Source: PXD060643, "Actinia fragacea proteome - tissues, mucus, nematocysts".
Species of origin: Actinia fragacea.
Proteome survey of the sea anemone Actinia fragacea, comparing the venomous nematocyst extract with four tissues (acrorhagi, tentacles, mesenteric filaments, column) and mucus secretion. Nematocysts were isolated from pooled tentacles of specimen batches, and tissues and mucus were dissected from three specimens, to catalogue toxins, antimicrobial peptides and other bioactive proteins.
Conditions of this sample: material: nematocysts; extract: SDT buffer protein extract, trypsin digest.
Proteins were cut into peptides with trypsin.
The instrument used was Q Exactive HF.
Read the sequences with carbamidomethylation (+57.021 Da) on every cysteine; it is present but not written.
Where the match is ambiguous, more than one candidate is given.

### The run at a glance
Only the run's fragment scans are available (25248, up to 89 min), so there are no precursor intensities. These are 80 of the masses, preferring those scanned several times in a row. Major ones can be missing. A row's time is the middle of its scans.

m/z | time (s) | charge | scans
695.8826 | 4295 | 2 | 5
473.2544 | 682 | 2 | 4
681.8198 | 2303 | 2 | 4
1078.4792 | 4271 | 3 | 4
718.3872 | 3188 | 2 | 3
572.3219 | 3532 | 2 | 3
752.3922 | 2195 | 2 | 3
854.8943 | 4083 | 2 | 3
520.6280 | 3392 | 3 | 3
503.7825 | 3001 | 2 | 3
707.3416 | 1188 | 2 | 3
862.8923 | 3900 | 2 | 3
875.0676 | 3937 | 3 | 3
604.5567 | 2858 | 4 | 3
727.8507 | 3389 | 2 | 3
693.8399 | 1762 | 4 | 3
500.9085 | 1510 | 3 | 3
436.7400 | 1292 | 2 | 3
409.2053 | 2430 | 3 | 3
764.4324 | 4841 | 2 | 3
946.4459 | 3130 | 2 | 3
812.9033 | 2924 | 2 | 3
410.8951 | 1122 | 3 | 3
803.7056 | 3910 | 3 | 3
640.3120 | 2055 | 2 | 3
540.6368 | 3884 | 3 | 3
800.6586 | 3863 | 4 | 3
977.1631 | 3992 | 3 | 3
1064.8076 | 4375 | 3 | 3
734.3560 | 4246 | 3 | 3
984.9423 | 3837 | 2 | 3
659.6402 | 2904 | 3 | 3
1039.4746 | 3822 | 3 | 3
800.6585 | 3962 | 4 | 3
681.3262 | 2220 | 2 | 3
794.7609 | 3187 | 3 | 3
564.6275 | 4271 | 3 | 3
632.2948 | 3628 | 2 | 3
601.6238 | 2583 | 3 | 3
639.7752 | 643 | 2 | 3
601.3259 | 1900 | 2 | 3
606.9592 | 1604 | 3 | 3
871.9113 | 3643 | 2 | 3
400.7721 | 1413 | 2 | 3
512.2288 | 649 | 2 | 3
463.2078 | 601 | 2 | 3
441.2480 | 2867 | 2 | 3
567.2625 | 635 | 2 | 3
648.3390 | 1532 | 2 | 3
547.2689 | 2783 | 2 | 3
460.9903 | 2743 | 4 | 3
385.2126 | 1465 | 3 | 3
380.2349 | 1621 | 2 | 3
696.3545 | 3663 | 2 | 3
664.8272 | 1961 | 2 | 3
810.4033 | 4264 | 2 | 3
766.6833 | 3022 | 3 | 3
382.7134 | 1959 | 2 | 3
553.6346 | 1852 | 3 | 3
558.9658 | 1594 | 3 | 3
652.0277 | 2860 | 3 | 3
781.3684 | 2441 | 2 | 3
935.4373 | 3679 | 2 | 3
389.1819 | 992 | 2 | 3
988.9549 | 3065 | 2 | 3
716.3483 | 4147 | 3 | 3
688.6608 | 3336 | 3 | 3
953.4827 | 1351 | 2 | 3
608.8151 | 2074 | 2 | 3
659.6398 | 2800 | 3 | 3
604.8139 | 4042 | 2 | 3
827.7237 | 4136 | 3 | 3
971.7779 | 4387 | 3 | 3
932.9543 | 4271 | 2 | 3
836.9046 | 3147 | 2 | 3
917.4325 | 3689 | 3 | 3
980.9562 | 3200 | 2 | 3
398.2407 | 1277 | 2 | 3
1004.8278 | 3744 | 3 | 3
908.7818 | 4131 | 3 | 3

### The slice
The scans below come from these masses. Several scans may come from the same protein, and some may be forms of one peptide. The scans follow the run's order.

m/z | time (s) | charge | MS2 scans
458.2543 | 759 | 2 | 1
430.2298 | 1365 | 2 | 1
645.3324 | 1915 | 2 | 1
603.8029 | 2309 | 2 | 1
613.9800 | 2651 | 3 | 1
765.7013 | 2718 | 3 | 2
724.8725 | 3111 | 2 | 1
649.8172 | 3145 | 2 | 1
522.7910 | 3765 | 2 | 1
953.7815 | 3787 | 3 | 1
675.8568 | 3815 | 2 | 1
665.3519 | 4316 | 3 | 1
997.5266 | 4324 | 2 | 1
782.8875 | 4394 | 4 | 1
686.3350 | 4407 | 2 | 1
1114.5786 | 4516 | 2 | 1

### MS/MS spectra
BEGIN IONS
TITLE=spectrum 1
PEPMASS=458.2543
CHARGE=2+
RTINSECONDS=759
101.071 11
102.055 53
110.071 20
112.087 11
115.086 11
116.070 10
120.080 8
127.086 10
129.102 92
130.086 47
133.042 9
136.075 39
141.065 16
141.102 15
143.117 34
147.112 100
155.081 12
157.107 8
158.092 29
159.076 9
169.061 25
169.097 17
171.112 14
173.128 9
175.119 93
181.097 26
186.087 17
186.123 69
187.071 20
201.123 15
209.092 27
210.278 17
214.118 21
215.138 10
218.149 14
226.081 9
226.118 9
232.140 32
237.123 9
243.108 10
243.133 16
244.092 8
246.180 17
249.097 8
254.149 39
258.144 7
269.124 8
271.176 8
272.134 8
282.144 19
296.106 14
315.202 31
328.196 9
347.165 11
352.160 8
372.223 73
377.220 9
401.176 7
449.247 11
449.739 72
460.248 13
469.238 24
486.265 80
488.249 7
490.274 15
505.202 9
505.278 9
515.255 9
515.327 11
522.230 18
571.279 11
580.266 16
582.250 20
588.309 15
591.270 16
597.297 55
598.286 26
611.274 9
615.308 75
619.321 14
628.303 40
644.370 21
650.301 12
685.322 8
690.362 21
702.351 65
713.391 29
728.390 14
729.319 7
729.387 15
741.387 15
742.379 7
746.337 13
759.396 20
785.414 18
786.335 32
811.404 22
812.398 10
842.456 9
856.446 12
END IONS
Candidate peptides: {"RDEVAGIR": "very high"}
Ion assignments:
ion	m/z
imm. E	102.055
imm. R-17	112.087
y1-18	157.107
y1-17	158.092
y1	175.119
y2-17	271.176
b2	272.134
y3-17	328.196
b3	401.176
precursor-18^2	449.247
precursor-17^2	449.739
y5	515.327
b5	571.279
b6-17	611.274
b6	628.303
y6	644.370
a7	713.391
b7	741.387
y7	759.396
Likely interfering peptide: EGLENGPAK, 2+, precursor 457.73. Ions: y1 147.112, b2 187.071, y2 218.149, y3 315.202, y4 372.223, y5 486.265, y6 615.308, y7 728.390, y8 785.414

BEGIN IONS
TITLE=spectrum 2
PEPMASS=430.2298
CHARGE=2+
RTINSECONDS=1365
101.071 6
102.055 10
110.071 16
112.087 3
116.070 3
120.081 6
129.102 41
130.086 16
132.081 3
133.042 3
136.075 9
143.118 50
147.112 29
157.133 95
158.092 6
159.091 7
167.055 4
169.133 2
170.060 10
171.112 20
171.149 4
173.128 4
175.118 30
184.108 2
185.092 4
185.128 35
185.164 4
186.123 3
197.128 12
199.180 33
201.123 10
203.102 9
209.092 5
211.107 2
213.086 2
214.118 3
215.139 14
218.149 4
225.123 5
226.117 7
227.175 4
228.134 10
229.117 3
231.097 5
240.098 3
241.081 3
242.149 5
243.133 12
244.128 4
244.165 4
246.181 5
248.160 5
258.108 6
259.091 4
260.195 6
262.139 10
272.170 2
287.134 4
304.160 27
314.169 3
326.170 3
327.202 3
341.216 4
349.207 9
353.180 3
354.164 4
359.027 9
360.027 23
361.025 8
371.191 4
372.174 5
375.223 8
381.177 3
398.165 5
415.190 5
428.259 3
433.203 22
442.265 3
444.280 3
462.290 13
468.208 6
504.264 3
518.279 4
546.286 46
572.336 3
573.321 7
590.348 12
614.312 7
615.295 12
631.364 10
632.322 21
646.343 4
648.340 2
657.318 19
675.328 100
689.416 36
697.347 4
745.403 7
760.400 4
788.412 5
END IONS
Candidate peptides: {"ALEIEER": "high", "LAEIEER": "very low"}
The fragments do not clearly separate these candidates.
Ion assignments for the first candidate:
ion	m/z
imm. E	102.055
imm. R-17	112.087
a2	157.133
y1-17	158.092
y1	175.118
b2	185.128
y2-17	287.134
y2	304.160
b3	314.169
EIE-18 internal	354.164
EIE internal	372.174
y3-18	415.190
y3	433.203
y4	546.286
y5-18	657.318
y5	675.328
y6	788.412

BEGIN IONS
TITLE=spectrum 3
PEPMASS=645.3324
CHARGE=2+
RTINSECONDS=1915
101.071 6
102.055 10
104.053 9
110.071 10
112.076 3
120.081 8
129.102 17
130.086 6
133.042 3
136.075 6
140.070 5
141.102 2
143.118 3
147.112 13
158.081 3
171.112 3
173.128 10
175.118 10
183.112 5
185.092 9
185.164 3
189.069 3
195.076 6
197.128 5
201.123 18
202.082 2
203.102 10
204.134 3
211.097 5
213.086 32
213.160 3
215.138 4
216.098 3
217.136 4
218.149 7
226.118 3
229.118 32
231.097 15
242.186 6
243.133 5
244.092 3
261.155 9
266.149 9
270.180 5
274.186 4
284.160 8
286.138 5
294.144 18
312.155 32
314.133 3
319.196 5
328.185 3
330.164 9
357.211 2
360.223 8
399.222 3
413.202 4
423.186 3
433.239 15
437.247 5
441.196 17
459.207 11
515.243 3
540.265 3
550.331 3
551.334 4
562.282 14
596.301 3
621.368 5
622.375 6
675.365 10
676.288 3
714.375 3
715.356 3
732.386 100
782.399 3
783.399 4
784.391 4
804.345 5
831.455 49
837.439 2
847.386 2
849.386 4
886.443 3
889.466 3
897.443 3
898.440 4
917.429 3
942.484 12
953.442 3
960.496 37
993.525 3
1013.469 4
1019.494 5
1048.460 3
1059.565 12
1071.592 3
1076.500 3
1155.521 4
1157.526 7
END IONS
Candidate peptides: {"ETVEVGLENTAK": "very high"}
Ion assignments:
ion	m/z
a1	102.055
y1-18	129.102
y1-17	130.086
GL-28 internal	143.118
y1	147.112
GL internal	171.112
y2-17	201.123
a2	203.102
b2-18	213.086
LE-28 internal	215.138
NT internal	216.098
y2	218.149
VE internal	229.118
b2	231.097
LE internal	243.133
EN internal	244.092
VGL internal	270.180
EVG internal	286.138
b3-18	312.155
y3	319.196
VEV internal	328.185
b3	330.164
EVGL internal	399.222
y4	433.239
b4-18	441.196
b4	459.207
b5-18	540.265
y5	562.282
y6	675.365
y7-18	714.375
y7-17	715.356
y7	732.386
y8	831.455
y9-18	942.484
y9	960.496
y10	1059.565

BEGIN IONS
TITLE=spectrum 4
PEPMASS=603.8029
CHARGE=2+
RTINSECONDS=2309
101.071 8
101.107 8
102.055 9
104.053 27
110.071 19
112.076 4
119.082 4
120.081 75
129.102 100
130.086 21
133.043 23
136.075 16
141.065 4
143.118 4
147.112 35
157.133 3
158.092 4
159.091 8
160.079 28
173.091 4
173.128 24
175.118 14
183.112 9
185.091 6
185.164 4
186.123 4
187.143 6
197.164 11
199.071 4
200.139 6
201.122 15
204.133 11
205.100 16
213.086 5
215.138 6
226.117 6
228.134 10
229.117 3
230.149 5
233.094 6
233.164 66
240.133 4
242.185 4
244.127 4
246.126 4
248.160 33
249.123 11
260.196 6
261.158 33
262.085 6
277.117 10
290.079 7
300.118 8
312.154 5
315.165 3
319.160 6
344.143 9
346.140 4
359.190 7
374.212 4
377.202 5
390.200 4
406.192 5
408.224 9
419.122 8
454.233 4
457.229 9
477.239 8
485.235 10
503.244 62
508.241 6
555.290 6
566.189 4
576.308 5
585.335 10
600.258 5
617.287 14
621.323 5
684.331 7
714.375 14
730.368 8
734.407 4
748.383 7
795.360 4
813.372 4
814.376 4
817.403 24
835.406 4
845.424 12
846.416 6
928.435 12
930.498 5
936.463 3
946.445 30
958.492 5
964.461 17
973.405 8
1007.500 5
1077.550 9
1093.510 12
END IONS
Candidate peptides: {"IFESLNP[Oxidation]ADGK": "low"}
Ion assignments:
ion	m/z
imm. K	101.107
imm. E	102.055
imm. F	120.081
y1-18	129.102
y1-17	130.086
y1	147.112
y2-18	186.123
y2	204.133
a2	233.164
b2	261.158
P[Oxidation]AD internal	300.118
SLN internal	315.165
y3	319.160
b3	390.200
y5-18	485.235
y5	503.244
y6-17	600.258
y6	617.287
y7	730.368
b7	817.403
y9-18	928.435
y9	946.445
y10	1093.510

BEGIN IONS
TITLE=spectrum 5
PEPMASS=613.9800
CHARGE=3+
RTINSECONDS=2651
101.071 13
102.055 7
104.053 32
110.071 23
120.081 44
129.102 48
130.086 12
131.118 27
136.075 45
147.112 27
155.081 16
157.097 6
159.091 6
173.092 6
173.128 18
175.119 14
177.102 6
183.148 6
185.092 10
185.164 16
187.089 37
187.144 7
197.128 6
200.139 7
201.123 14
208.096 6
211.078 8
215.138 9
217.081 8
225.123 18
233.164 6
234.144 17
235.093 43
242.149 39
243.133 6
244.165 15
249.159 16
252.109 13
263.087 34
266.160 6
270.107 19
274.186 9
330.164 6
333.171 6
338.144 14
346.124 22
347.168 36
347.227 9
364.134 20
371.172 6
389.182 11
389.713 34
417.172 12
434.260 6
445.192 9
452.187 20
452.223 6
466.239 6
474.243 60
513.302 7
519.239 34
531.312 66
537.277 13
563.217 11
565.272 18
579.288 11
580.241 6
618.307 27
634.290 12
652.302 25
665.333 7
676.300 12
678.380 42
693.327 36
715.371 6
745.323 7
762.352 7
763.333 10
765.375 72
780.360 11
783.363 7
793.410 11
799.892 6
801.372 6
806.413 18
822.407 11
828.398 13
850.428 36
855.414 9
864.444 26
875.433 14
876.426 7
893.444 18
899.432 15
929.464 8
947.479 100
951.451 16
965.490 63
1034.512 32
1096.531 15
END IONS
Candidate peptides: {"IQAEHNISPGDFPSLSK": "very high"}
Ion assignments:
ion	m/z
imm. Q	101.071
imm. E	102.055
imm. H	110.071
imm. F	120.081
y1-18	129.102
y1-17	130.086
y1	147.112
b2-17	225.123
y2	234.144
b2	242.149
y5^2	266.160
PGD internal	270.107
AEH internal	338.144
b6^2	347.168
y3	347.227
PGDF internal	417.172
y4	434.260
AEHN internal	452.187
HNIS internal	452.223
y9^2	474.243
y5-18	513.302
y5	531.312
b5	579.288
a6	665.333
b6-17	676.300
y6	678.380
b6	693.327
y7	793.410
y15^2	799.892
b7	806.413
y8	850.428
y16-17^2	855.414
b8-18	875.433
b8-17	876.426
b8	893.444
y9-18	929.464
y9	947.479
y10	1034.512

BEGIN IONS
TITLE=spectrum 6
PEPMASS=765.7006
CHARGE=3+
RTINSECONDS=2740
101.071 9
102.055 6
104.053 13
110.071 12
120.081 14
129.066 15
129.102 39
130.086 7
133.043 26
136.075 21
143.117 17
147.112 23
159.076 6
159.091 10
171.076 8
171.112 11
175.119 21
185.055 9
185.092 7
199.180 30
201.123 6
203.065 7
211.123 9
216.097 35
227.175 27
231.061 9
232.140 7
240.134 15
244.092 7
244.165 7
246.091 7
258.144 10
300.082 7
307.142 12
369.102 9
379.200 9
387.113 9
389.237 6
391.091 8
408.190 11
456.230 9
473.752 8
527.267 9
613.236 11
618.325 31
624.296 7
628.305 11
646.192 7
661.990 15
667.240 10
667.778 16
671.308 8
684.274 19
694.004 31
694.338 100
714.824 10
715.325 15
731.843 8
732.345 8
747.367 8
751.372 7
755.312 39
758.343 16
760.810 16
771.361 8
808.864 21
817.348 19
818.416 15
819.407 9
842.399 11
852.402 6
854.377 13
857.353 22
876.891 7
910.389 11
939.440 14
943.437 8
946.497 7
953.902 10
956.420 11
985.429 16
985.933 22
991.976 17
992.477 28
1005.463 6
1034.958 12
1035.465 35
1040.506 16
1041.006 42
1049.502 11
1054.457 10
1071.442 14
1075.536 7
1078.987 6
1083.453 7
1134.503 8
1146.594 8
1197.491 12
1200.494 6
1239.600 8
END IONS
Candidate peptides: {"TNPPSVENFAYEKAEPITCK": "very high"}
Ion assignments:
ion	m/z
imm. E	102.055
imm. F	120.081
y1-18	129.102
y1-17	130.086
imm. C(cam)	133.043
imm. Y	136.075
y1	147.112
b2	216.097
y2	307.142
y3	408.190
y8^2	473.752
y5	618.325
y18^3	694.004
y6	747.367
y8	946.497
y17^2	991.976
y17^2 M+1	992.477
y18^2	1040.506
y9	1075.536

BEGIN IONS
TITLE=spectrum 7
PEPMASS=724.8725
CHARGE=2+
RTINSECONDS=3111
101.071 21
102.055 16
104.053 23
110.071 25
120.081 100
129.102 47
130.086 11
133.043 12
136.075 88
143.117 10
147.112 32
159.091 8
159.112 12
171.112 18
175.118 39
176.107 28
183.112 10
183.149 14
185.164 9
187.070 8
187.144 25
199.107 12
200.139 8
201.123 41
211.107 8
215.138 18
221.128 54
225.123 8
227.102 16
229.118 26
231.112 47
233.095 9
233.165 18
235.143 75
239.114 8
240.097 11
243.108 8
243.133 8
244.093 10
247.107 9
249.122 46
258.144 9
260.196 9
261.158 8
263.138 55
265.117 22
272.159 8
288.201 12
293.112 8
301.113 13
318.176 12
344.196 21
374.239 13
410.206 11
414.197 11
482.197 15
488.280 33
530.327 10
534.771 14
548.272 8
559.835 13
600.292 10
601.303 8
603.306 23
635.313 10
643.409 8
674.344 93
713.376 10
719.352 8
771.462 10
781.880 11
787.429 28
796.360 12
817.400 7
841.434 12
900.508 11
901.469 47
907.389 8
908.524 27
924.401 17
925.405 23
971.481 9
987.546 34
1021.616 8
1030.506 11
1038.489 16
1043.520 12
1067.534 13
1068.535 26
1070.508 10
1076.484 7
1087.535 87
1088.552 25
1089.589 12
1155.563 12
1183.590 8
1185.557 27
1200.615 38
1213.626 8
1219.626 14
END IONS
Candidate peptides: {"FTLGENIADNGGLK": "very high"}
Ion assignments:
ion	m/z
imm. E	102.055
imm. F	120.081
y1-18	129.102
y1-17	130.086
y1	147.112
a2	221.128
b2-18	231.112
b2	249.122
y2	260.196
TLG internal	272.159
GEN internal	301.113
b3-18	344.196
y4	374.239
LGEN internal	414.197
y5	488.280
b5	548.272
y6	603.306
y7	674.344
y8	787.429
y9	901.469
y10	1030.506
y11-17	1070.508
y11	1087.535
y12-17	1183.590
y12	1200.615

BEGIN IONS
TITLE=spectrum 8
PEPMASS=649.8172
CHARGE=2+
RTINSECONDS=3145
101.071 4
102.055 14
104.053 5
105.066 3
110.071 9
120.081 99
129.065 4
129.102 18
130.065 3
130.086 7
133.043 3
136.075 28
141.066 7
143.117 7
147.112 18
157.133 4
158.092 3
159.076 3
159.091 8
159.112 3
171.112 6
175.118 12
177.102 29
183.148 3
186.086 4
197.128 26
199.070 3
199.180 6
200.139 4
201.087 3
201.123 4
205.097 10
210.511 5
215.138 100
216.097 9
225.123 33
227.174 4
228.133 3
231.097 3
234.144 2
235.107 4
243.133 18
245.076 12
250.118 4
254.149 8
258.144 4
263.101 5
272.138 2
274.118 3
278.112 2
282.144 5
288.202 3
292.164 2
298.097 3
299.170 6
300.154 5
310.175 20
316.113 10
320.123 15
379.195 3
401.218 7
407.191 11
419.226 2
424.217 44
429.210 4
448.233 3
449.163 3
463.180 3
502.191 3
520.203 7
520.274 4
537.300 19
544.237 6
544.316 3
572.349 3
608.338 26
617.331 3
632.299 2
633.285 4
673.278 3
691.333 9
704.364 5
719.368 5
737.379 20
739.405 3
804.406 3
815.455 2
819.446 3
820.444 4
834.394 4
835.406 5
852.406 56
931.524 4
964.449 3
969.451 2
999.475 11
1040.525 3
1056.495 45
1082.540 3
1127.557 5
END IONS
Candidate peptides: {"ELGFDEAINYK": "very high"}
Ion assignments:
ion	m/z
a1	102.055
imm. F	120.081
y1-18	129.102
y1-17	130.086
imm. Y	136.075
LG-28 internal	143.117
y1	147.112
LG internal	171.112
GF-28 internal	177.102
IN-28 internal	200.139
EA internal	201.087
GF internal	205.097
a2	215.138
b2-18	225.123
IN internal	228.133
FD-28 internal	235.107
b2	243.133
DE internal	245.076
NY-28 internal	250.118
FD internal	263.101
NY internal	278.112
b3-18	282.144
y2-18	292.164
AIN internal	299.170
b3	300.154
y2	310.175
DEA internal	316.113
GFD internal	320.123
y3-17	407.191
y3	424.217
b4-18	429.210
GFDE internal	449.163
FDEA internal	463.180
y4-17	520.274
y4	537.300
b5-18	544.237
y5	608.338
b6-18	673.278
y6-18	719.368
y6	737.379
y7-18	834.394
y7	852.406
y8	999.475
y9	1056.495

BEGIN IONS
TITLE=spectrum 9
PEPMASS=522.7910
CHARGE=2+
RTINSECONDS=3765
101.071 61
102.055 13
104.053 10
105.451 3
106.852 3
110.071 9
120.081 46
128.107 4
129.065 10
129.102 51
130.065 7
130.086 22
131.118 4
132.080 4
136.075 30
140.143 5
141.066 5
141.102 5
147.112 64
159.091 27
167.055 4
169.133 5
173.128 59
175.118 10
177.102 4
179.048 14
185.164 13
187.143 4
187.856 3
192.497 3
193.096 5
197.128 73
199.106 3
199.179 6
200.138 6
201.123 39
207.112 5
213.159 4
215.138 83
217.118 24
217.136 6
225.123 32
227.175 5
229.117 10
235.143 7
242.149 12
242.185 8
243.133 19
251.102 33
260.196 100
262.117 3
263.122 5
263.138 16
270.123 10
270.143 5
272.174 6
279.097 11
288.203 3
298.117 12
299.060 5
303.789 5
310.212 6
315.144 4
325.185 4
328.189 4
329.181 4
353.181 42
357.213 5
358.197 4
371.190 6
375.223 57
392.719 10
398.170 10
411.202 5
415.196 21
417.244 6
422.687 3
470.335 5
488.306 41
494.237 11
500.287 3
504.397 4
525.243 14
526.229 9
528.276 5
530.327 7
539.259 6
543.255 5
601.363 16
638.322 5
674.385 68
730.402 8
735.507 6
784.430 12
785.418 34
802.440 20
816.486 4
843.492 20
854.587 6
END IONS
Candidate peptides: {"ELQWLDLK": "very high"}
Ion assignments:
ion	m/z
imm. Q	101.071
a1	102.055
y1-18	129.102
y1-17	130.086
y1	147.112
imm. W	159.091
LD-28 internal	201.123
a2	215.138
b2-18	225.123
LD internal	229.117
LQ internal	242.149
y2-18	242.185
b2	243.133
y2	260.196
QW internal	315.144
y5-17^2	329.181
b3-18	353.181
y3-18	357.213
y3-17	358.197
b3	371.190
y3	375.223
y6-18^2	392.719
WLD internal	415.196
y4	488.306
WLDL internal	528.276
b4-18	539.259
QWLD internal	543.255
y5	674.385
y6-18	784.430
y6-17	785.418
y6	802.440

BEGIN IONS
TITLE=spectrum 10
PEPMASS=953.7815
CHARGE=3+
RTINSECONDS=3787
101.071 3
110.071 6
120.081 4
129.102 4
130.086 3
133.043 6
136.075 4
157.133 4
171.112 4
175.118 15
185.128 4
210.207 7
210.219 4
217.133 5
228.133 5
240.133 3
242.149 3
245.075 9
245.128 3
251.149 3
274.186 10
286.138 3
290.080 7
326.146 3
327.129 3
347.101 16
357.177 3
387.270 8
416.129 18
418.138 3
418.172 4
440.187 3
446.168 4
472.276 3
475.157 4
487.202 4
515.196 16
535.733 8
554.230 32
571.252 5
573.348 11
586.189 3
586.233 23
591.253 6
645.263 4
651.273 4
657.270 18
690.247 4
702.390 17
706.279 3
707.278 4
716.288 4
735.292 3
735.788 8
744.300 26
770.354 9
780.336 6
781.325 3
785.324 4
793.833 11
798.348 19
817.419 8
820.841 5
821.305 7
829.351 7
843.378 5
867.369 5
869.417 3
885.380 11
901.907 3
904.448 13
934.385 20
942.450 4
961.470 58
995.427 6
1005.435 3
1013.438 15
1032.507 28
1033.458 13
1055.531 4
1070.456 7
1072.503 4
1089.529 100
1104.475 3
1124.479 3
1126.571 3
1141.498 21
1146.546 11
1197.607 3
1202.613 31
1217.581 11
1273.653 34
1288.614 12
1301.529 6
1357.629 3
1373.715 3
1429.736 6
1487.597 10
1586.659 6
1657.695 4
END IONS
Candidate peptides: {"HSTNNPFSQGACEGVALGAGSN[Deamidated]EWIVR": "very high"}
Ion assignments:
ion	m/z
imm. Q	101.071
imm. H	110.071
imm. F	120.081
imm. C(cam)	133.043
AL-28 internal	157.133
VA internal	171.112
y1	175.118
AL internal	185.128
PF-28 internal	217.133
GVA internal	228.133
ALG internal	242.149
N[Deamidated]E internal	245.075
PF internal	245.128
y2	274.186
EGV internal	286.138
CE internal	290.080
b3	326.146
CEG internal	347.101
EGVA internal	357.177
y3	387.270
GACE internal	418.138
b4	440.187
CEGV internal	446.168
b10^2	535.733
b5	554.230
b11^2	571.252
y4	573.348
y5	702.390
b13-17^2	707.278
b14-18^2	735.292
b14-17^2	735.788
b14^2	744.300
a7	770.354
b7-18	780.336
b7-17	781.325
b15-17^2	785.324
b15^2	793.833
b7	798.348
y6	817.419
b16-17^2	820.841
b16^2	829.351
b8-18	867.369
b8	885.380
y7	904.448
y8	961.470
b9-18	995.427
b9	1013.438
y9	1032.507
b10	1070.456
y10-17	1072.503
y10	1089.529
b11-17	1124.479
b11	1141.498
y11	1202.613
y12	1273.653
b12	1301.529
y14	1429.736
b14	1487.597
b15	1586.659
b16	1657.695

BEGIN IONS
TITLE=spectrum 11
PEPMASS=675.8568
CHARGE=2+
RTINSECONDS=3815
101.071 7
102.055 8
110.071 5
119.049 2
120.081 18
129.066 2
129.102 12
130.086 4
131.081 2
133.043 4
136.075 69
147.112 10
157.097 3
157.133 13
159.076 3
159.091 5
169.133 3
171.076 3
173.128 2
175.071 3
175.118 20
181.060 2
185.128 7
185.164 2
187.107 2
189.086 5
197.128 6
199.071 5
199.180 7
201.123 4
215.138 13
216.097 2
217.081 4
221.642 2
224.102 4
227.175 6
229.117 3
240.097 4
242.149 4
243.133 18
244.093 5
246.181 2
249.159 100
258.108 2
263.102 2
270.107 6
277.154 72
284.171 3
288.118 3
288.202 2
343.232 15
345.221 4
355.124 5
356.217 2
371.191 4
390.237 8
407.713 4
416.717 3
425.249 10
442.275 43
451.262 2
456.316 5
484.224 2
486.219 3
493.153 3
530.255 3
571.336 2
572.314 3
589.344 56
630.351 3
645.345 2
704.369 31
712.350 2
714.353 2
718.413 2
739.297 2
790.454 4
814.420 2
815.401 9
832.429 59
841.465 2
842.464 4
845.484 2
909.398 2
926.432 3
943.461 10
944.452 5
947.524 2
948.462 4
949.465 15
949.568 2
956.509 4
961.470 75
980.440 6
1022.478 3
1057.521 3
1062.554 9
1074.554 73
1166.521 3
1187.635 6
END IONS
Candidate peptides: {"YLLEQDFPGIR": "very high"}
Ion assignments:
ion	m/z
imm. Q	101.071
imm. E	102.055
imm. F	120.081
imm. Y	136.075
y1	175.118
LL-28 internal	199.180
LE-28 internal	215.138
QD-28 internal	216.097
LL internal	227.175
EQ-18 internal	240.097
LE internal	243.133
QD internal	244.093
a2	249.159
EQ internal	258.108
DF internal	263.102
b2	277.154
y2	288.202
y3	345.221
LLE internal	356.217
LEQ internal	371.191
b3	390.237
y7-18^2	407.713
y7^2	416.717
y4-17	425.249
y4	442.275
LEQD internal	486.219
y5-17	572.314
y5	589.344
y6	704.369
y7-18	814.420
y7-17	815.401
y7	832.429
y8-18	943.461
y8-17	944.452
y8	961.470
y9-17	1057.521
y9	1074.554
y10	1187.635

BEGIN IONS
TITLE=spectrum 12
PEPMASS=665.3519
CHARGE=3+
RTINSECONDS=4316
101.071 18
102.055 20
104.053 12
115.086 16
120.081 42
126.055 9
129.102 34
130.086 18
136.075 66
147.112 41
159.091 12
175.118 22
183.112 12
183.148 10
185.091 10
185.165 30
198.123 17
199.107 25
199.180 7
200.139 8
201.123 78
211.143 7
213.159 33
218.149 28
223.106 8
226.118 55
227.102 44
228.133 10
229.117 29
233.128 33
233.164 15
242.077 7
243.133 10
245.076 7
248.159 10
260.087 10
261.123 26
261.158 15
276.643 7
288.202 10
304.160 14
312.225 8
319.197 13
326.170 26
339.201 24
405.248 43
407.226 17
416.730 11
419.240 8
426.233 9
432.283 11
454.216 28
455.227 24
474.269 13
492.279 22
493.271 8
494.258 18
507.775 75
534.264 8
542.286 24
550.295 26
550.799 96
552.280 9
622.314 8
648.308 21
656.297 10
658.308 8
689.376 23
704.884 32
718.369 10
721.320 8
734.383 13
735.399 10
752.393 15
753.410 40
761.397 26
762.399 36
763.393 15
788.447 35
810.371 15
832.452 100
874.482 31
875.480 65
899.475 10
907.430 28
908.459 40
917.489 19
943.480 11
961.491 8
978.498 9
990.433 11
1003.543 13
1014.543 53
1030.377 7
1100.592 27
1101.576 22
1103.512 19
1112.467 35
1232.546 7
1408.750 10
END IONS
Candidate peptides: {"DLPYPPPLSPEVQEIATK": "very high"}
Ion assignments:
ion	m/z
imm. Q	101.071
imm. E	102.055
y1-18	129.102
y1-17	130.086
imm. Y	136.075
y1	147.112
a2	201.123
b2	229.117
y2	248.159
y3	319.197
b3	326.170
PPPL internal	405.248
y4	432.283
PYPP internal	455.227
PPPLS internal	492.279
y9^2	507.775
y10-18^2	542.286
PYPPP internal	552.280
y6	689.376
y13^2	704.884
y14^2	753.410
y7	788.447
y8-18	899.475
y8	917.489
y9	1014.543
y10	1101.576
y13	1408.750

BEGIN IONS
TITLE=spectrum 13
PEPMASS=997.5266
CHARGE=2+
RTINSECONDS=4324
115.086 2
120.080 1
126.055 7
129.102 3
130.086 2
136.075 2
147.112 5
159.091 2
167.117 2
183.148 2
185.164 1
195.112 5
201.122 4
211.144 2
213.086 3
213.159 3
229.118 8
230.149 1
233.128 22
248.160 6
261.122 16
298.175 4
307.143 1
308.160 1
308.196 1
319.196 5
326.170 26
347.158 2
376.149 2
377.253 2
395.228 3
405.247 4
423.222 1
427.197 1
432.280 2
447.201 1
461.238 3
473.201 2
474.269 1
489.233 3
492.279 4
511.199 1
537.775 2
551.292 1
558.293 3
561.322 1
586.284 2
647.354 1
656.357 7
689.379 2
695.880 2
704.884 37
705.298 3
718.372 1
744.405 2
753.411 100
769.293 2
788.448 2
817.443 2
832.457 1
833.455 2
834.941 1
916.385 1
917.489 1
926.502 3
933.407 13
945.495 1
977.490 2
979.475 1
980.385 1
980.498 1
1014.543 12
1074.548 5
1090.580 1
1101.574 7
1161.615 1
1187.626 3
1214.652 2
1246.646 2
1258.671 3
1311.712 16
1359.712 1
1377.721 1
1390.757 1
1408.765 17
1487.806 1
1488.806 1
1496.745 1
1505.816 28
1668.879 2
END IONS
Same neutral mass as scan 12, at another charge and at about the same time. Recurring here: scan 12's y6, y7, y8, y9, y10, y13, y13^2 and y14^2.
Candidate peptides: {"DLPYPPPLSPEVQEIATK": "very high"}
Ion assignments:
ion	m/z
y1-18	129.102
y1-17	130.086
imm. Y	136.075
y1	147.112
PP-28 internal	167.117
LP-28 internal	183.148
PP internal	195.112
a2	201.122
LP internal	211.144
b2	229.118
y2-18	230.149
PY-28 internal	233.128
y2	248.160
PY internal	261.122
a3	298.175
b3-18	308.160
PPL internal	308.196
y3	319.196
b3	326.170
PPLS internal	395.228
PPPL internal	405.247
y4	432.280
a4	461.238
b4	489.233
PPPLS internal	492.279
y10^2	551.292
a5	558.293
y5	561.322
b5	586.284
y12-18^2	647.354
y12^2	656.357
y6	689.379
y13-18^2	695.880
y13^2	704.884
y14-18^2	744.405
y14^2	753.411
y7	788.448
y15^2	834.941
y8	917.489
b9	980.498
y9	1014.543
y10	1101.574
y11	1214.652
y12	1311.712
y13-18	1390.757
y13	1408.765
y14-18	1487.806
y14-18 M+1	1488.806
y14	1505.816
y15	1668.879

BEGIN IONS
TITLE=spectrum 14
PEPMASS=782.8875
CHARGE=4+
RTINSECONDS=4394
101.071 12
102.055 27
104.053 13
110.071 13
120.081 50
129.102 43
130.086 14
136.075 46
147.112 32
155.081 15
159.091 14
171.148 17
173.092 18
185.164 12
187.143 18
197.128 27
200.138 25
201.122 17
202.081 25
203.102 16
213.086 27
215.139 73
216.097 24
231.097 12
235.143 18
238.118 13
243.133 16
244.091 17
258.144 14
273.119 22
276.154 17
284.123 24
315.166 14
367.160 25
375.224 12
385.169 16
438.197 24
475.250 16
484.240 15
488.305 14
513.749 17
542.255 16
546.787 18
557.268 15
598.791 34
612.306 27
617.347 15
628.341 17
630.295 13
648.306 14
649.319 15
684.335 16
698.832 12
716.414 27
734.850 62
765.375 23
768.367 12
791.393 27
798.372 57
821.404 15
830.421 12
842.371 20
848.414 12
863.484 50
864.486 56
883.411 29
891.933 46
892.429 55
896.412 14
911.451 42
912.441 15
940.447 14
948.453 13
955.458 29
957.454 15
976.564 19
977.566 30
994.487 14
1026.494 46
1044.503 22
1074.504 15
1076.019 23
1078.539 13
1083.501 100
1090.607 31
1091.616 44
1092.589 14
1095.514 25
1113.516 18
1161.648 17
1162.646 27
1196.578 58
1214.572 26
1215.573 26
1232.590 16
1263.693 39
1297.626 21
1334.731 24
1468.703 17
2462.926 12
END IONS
Candidate peptides: {"ELGPNHPEVASTLSNLGNTLGDLGEHEQAK as its M+1 isotope": "very high"}
Ion assignments:
ion	m/z
imm. Q	101.071
a1	102.055
imm. H	110.071
y1-18	129.102
y1-17	130.086
y1	147.112
GP internal	155.081
y2-18	200.138
y2-17	201.122
SN internal	202.081
a2	215.139
NT internal	216.097
b2	243.133
VAS internal	258.144
GNT internal	273.119
LSN internal	315.166
y4	475.250
PEVAS internal	484.240
y9^2	513.749
y10^2	542.255
b11-18^2	557.268
y11^2	598.791
y5	612.306
b6-18	630.295
b6	648.306
y12^2	649.319
y14^2	734.850
b15-17^2	765.375
y15^2	791.393
y7	798.372
b16-18^2	821.404
b16^2	830.421
y16^2	848.414
y17-17^2	883.411
y17^2	891.933
y17^2 M+1	892.429
y8	911.451
b9-18	955.458
b19-18^2	957.454
b29^3	994.487
y9	1026.494
b10	1044.503
y10	1083.501
b11-18	1113.516
y11	1196.578
b12-18	1214.572
b12-17	1215.573
b12	1232.590
y12	1297.626
y14	1468.703

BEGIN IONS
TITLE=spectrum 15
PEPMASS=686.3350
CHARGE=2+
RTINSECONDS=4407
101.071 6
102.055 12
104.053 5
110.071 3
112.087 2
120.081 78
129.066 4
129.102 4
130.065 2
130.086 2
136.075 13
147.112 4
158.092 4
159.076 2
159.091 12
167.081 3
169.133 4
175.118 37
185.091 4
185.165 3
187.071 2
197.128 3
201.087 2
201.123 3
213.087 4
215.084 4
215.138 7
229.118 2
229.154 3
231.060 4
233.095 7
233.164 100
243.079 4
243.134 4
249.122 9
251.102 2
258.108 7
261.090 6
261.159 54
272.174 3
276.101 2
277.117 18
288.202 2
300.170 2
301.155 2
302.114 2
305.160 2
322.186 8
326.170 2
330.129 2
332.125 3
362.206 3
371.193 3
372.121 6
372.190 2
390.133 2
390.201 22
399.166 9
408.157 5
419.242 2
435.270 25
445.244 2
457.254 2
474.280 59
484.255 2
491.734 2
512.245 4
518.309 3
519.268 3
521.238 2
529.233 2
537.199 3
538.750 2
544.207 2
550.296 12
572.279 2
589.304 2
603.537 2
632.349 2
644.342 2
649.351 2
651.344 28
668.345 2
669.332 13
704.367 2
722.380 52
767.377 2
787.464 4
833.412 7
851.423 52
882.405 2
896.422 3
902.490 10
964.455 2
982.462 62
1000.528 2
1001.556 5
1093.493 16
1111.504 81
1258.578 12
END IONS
Candidate peptides: {"LFEMEATDLFR": "very high"}
Ion assignments:
ion	m/z
imm. E	102.055
imm. M	104.053
imm. R-17	112.087
imm. F	120.081
y1-17	158.092
y1	175.118
EA internal	201.087
DL-28 internal	201.123
DL internal	229.118
EM-28 internal	233.095
a2	233.164
EM-18 internal	243.079
FE-28 internal	249.122
EM internal	261.090
b2	261.159
FE internal	277.117
y2-17	305.160
y2	322.186
MEA internal	332.125
a3	362.206
EME-18 internal	372.121
b3-18	372.190
EME internal	390.133
b3	390.201
FEM internal	408.157
y3	435.270
y8^2	491.734
b4	521.238
FEME internal	537.199
y4	550.296
y5	651.344
y6-18	704.367
y6	722.380
y7-18	833.412
y7	851.423
y8-18	964.455
y8	982.462
y9-18	1093.493
y9	1111.504
y10	1258.578

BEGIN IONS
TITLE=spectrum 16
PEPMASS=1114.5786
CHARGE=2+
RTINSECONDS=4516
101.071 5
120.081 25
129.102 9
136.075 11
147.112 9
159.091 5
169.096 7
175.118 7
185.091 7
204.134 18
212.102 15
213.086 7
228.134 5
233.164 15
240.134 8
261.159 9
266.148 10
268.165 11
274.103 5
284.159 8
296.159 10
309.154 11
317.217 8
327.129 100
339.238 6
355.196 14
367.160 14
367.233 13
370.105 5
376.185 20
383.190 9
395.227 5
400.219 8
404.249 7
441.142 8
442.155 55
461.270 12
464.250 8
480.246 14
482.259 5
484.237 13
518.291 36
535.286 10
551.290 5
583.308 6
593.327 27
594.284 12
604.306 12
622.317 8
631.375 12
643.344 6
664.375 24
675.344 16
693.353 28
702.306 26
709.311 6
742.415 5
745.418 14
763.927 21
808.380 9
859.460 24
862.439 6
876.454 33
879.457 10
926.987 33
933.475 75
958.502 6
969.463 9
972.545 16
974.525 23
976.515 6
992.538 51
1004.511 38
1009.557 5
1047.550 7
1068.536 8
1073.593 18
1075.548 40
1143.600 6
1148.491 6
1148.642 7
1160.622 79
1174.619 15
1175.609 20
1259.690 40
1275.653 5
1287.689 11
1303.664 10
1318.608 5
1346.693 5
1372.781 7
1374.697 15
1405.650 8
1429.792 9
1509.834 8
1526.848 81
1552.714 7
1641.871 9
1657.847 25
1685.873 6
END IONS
Candidate peptides: {"FLDPNDPGLVSTLNNLGGSLGK": "very high"}
Ion assignments:
ion	m/z
imm. F	120.081
y1-18	129.102
y1	147.112
y2	204.134
LGG internal	228.134
a2	233.164
b2	261.159
PGL internal	268.165
y3	317.217
DPN internal	327.129
PGLV internal	367.233
b3	376.185
DPGL internal	383.190
y4	404.249
DPND internal	442.155
y5	461.270
y6	518.291
PNDPGL internal	594.284
y7	631.375
b6	702.306
y8	745.418
y16^2	763.927
y9	859.460
y19^2	926.987
b9	969.463
y10	972.545
b10	1068.536
y11	1073.593
y12-17	1143.600
y12	1160.622
y13	1259.690
y14	1372.781
y15	1429.792
y16-17	1509.834
y16	1526.848
y17	1641.871

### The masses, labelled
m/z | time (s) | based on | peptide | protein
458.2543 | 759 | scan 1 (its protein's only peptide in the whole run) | RDEVAGIR | Microtubule-associated proteins 1A/1B light chain 3C-like (A0A6P8IY99) (rests on one peptide)
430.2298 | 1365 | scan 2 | ALEIEER | Kinesin light chain (A0A6P8HJU0)
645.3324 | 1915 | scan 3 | ETVEVGLENTAK | 15-oxoprostaglandin 13-reductase (A0A6P8IL17)
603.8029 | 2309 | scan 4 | IFESLNP[Oxidation]ADGK (only a guess) | EH domain-containing protein 3-like (A0A6P8H2U9), if the peptide is right
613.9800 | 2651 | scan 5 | IQAEHNISPGDFPSLSK | EH domain-containing protein 3-like (A0A6P8H2U9)
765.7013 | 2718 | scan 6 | TNPPSVENFAYEKAEPITCK | 15-oxoprostaglandin 13-reductase (A0A6P8IL17)
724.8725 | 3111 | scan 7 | FTLGENIADNGGLK | Endothelin-converting enzyme homolog (A0A6P8HYE3)
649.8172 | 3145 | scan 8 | ELGFDEAINYK | 15-oxoprostaglandin 13-reductase (A0A6P8IL17)
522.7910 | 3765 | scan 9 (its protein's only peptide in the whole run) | ELQWLDLK | Leucine-rich repeat-containing protein 59-like (A0A6P8IE77) (rests on one peptide)
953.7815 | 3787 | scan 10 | HSTNNPFSQGACEGVALGAGSN[Deamidated]EWIVR | EH domain-containing protein 3-like (A0A6P8H2U9)
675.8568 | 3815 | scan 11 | YLLEQDFPGIR | EH domain-containing protein 3-like (A0A6P8H2U9)
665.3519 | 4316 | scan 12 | DLPYPPPLSPEVQEIATK | 15-oxoprostaglandin 13-reductase (A0A6P8IL17)
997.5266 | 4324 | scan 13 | DLPYPPPLSPEVQEIATK | 15-oxoprostaglandin 13-reductase (A0A6P8IL17)
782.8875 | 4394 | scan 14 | ELGPNHPEVASTLSNLGNTLGDLGEHEQAK as its M+1 isotope | Kinesin light chain (A0A6P8HJU0)
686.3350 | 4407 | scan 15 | LFEMEATDLFR | EH domain-containing protein 3-like (A0A6P8H2U9)
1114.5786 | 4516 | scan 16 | FLDPNDPGLVSTLNNLGGSLGK | Kinesin light chain (A0A6P8HJU0)

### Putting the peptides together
- Scans 2, 14 and 16: 3 peptides of Kinesin light chain (LOC116292050, A0A6P8HJU0, Actinia tenebrosa). These scans cover residues 242-263, 409-438 and 444-450 of its 459 residues.
- Scans 3, 6, 8, 12 and 13: 4 peptides of 15-oxoprostaglandin 13-reductase (LOC116302321, A0A6P8IL17, Actinia tenebrosa). These scans cover residues 17-36, 203-213, 267-284 and 321-332 of its 353 residues.
- Scans 5, 10, 11 and 15: 4 peptides of EH domain-containing protein 3-like (LOC116288121, A0A6P8H2U9, Actinia tenebrosa). These scans cover residues 77-87, 270-280, 342-358 and 419-445 of its 545 residues. Scan 4 may belong here too.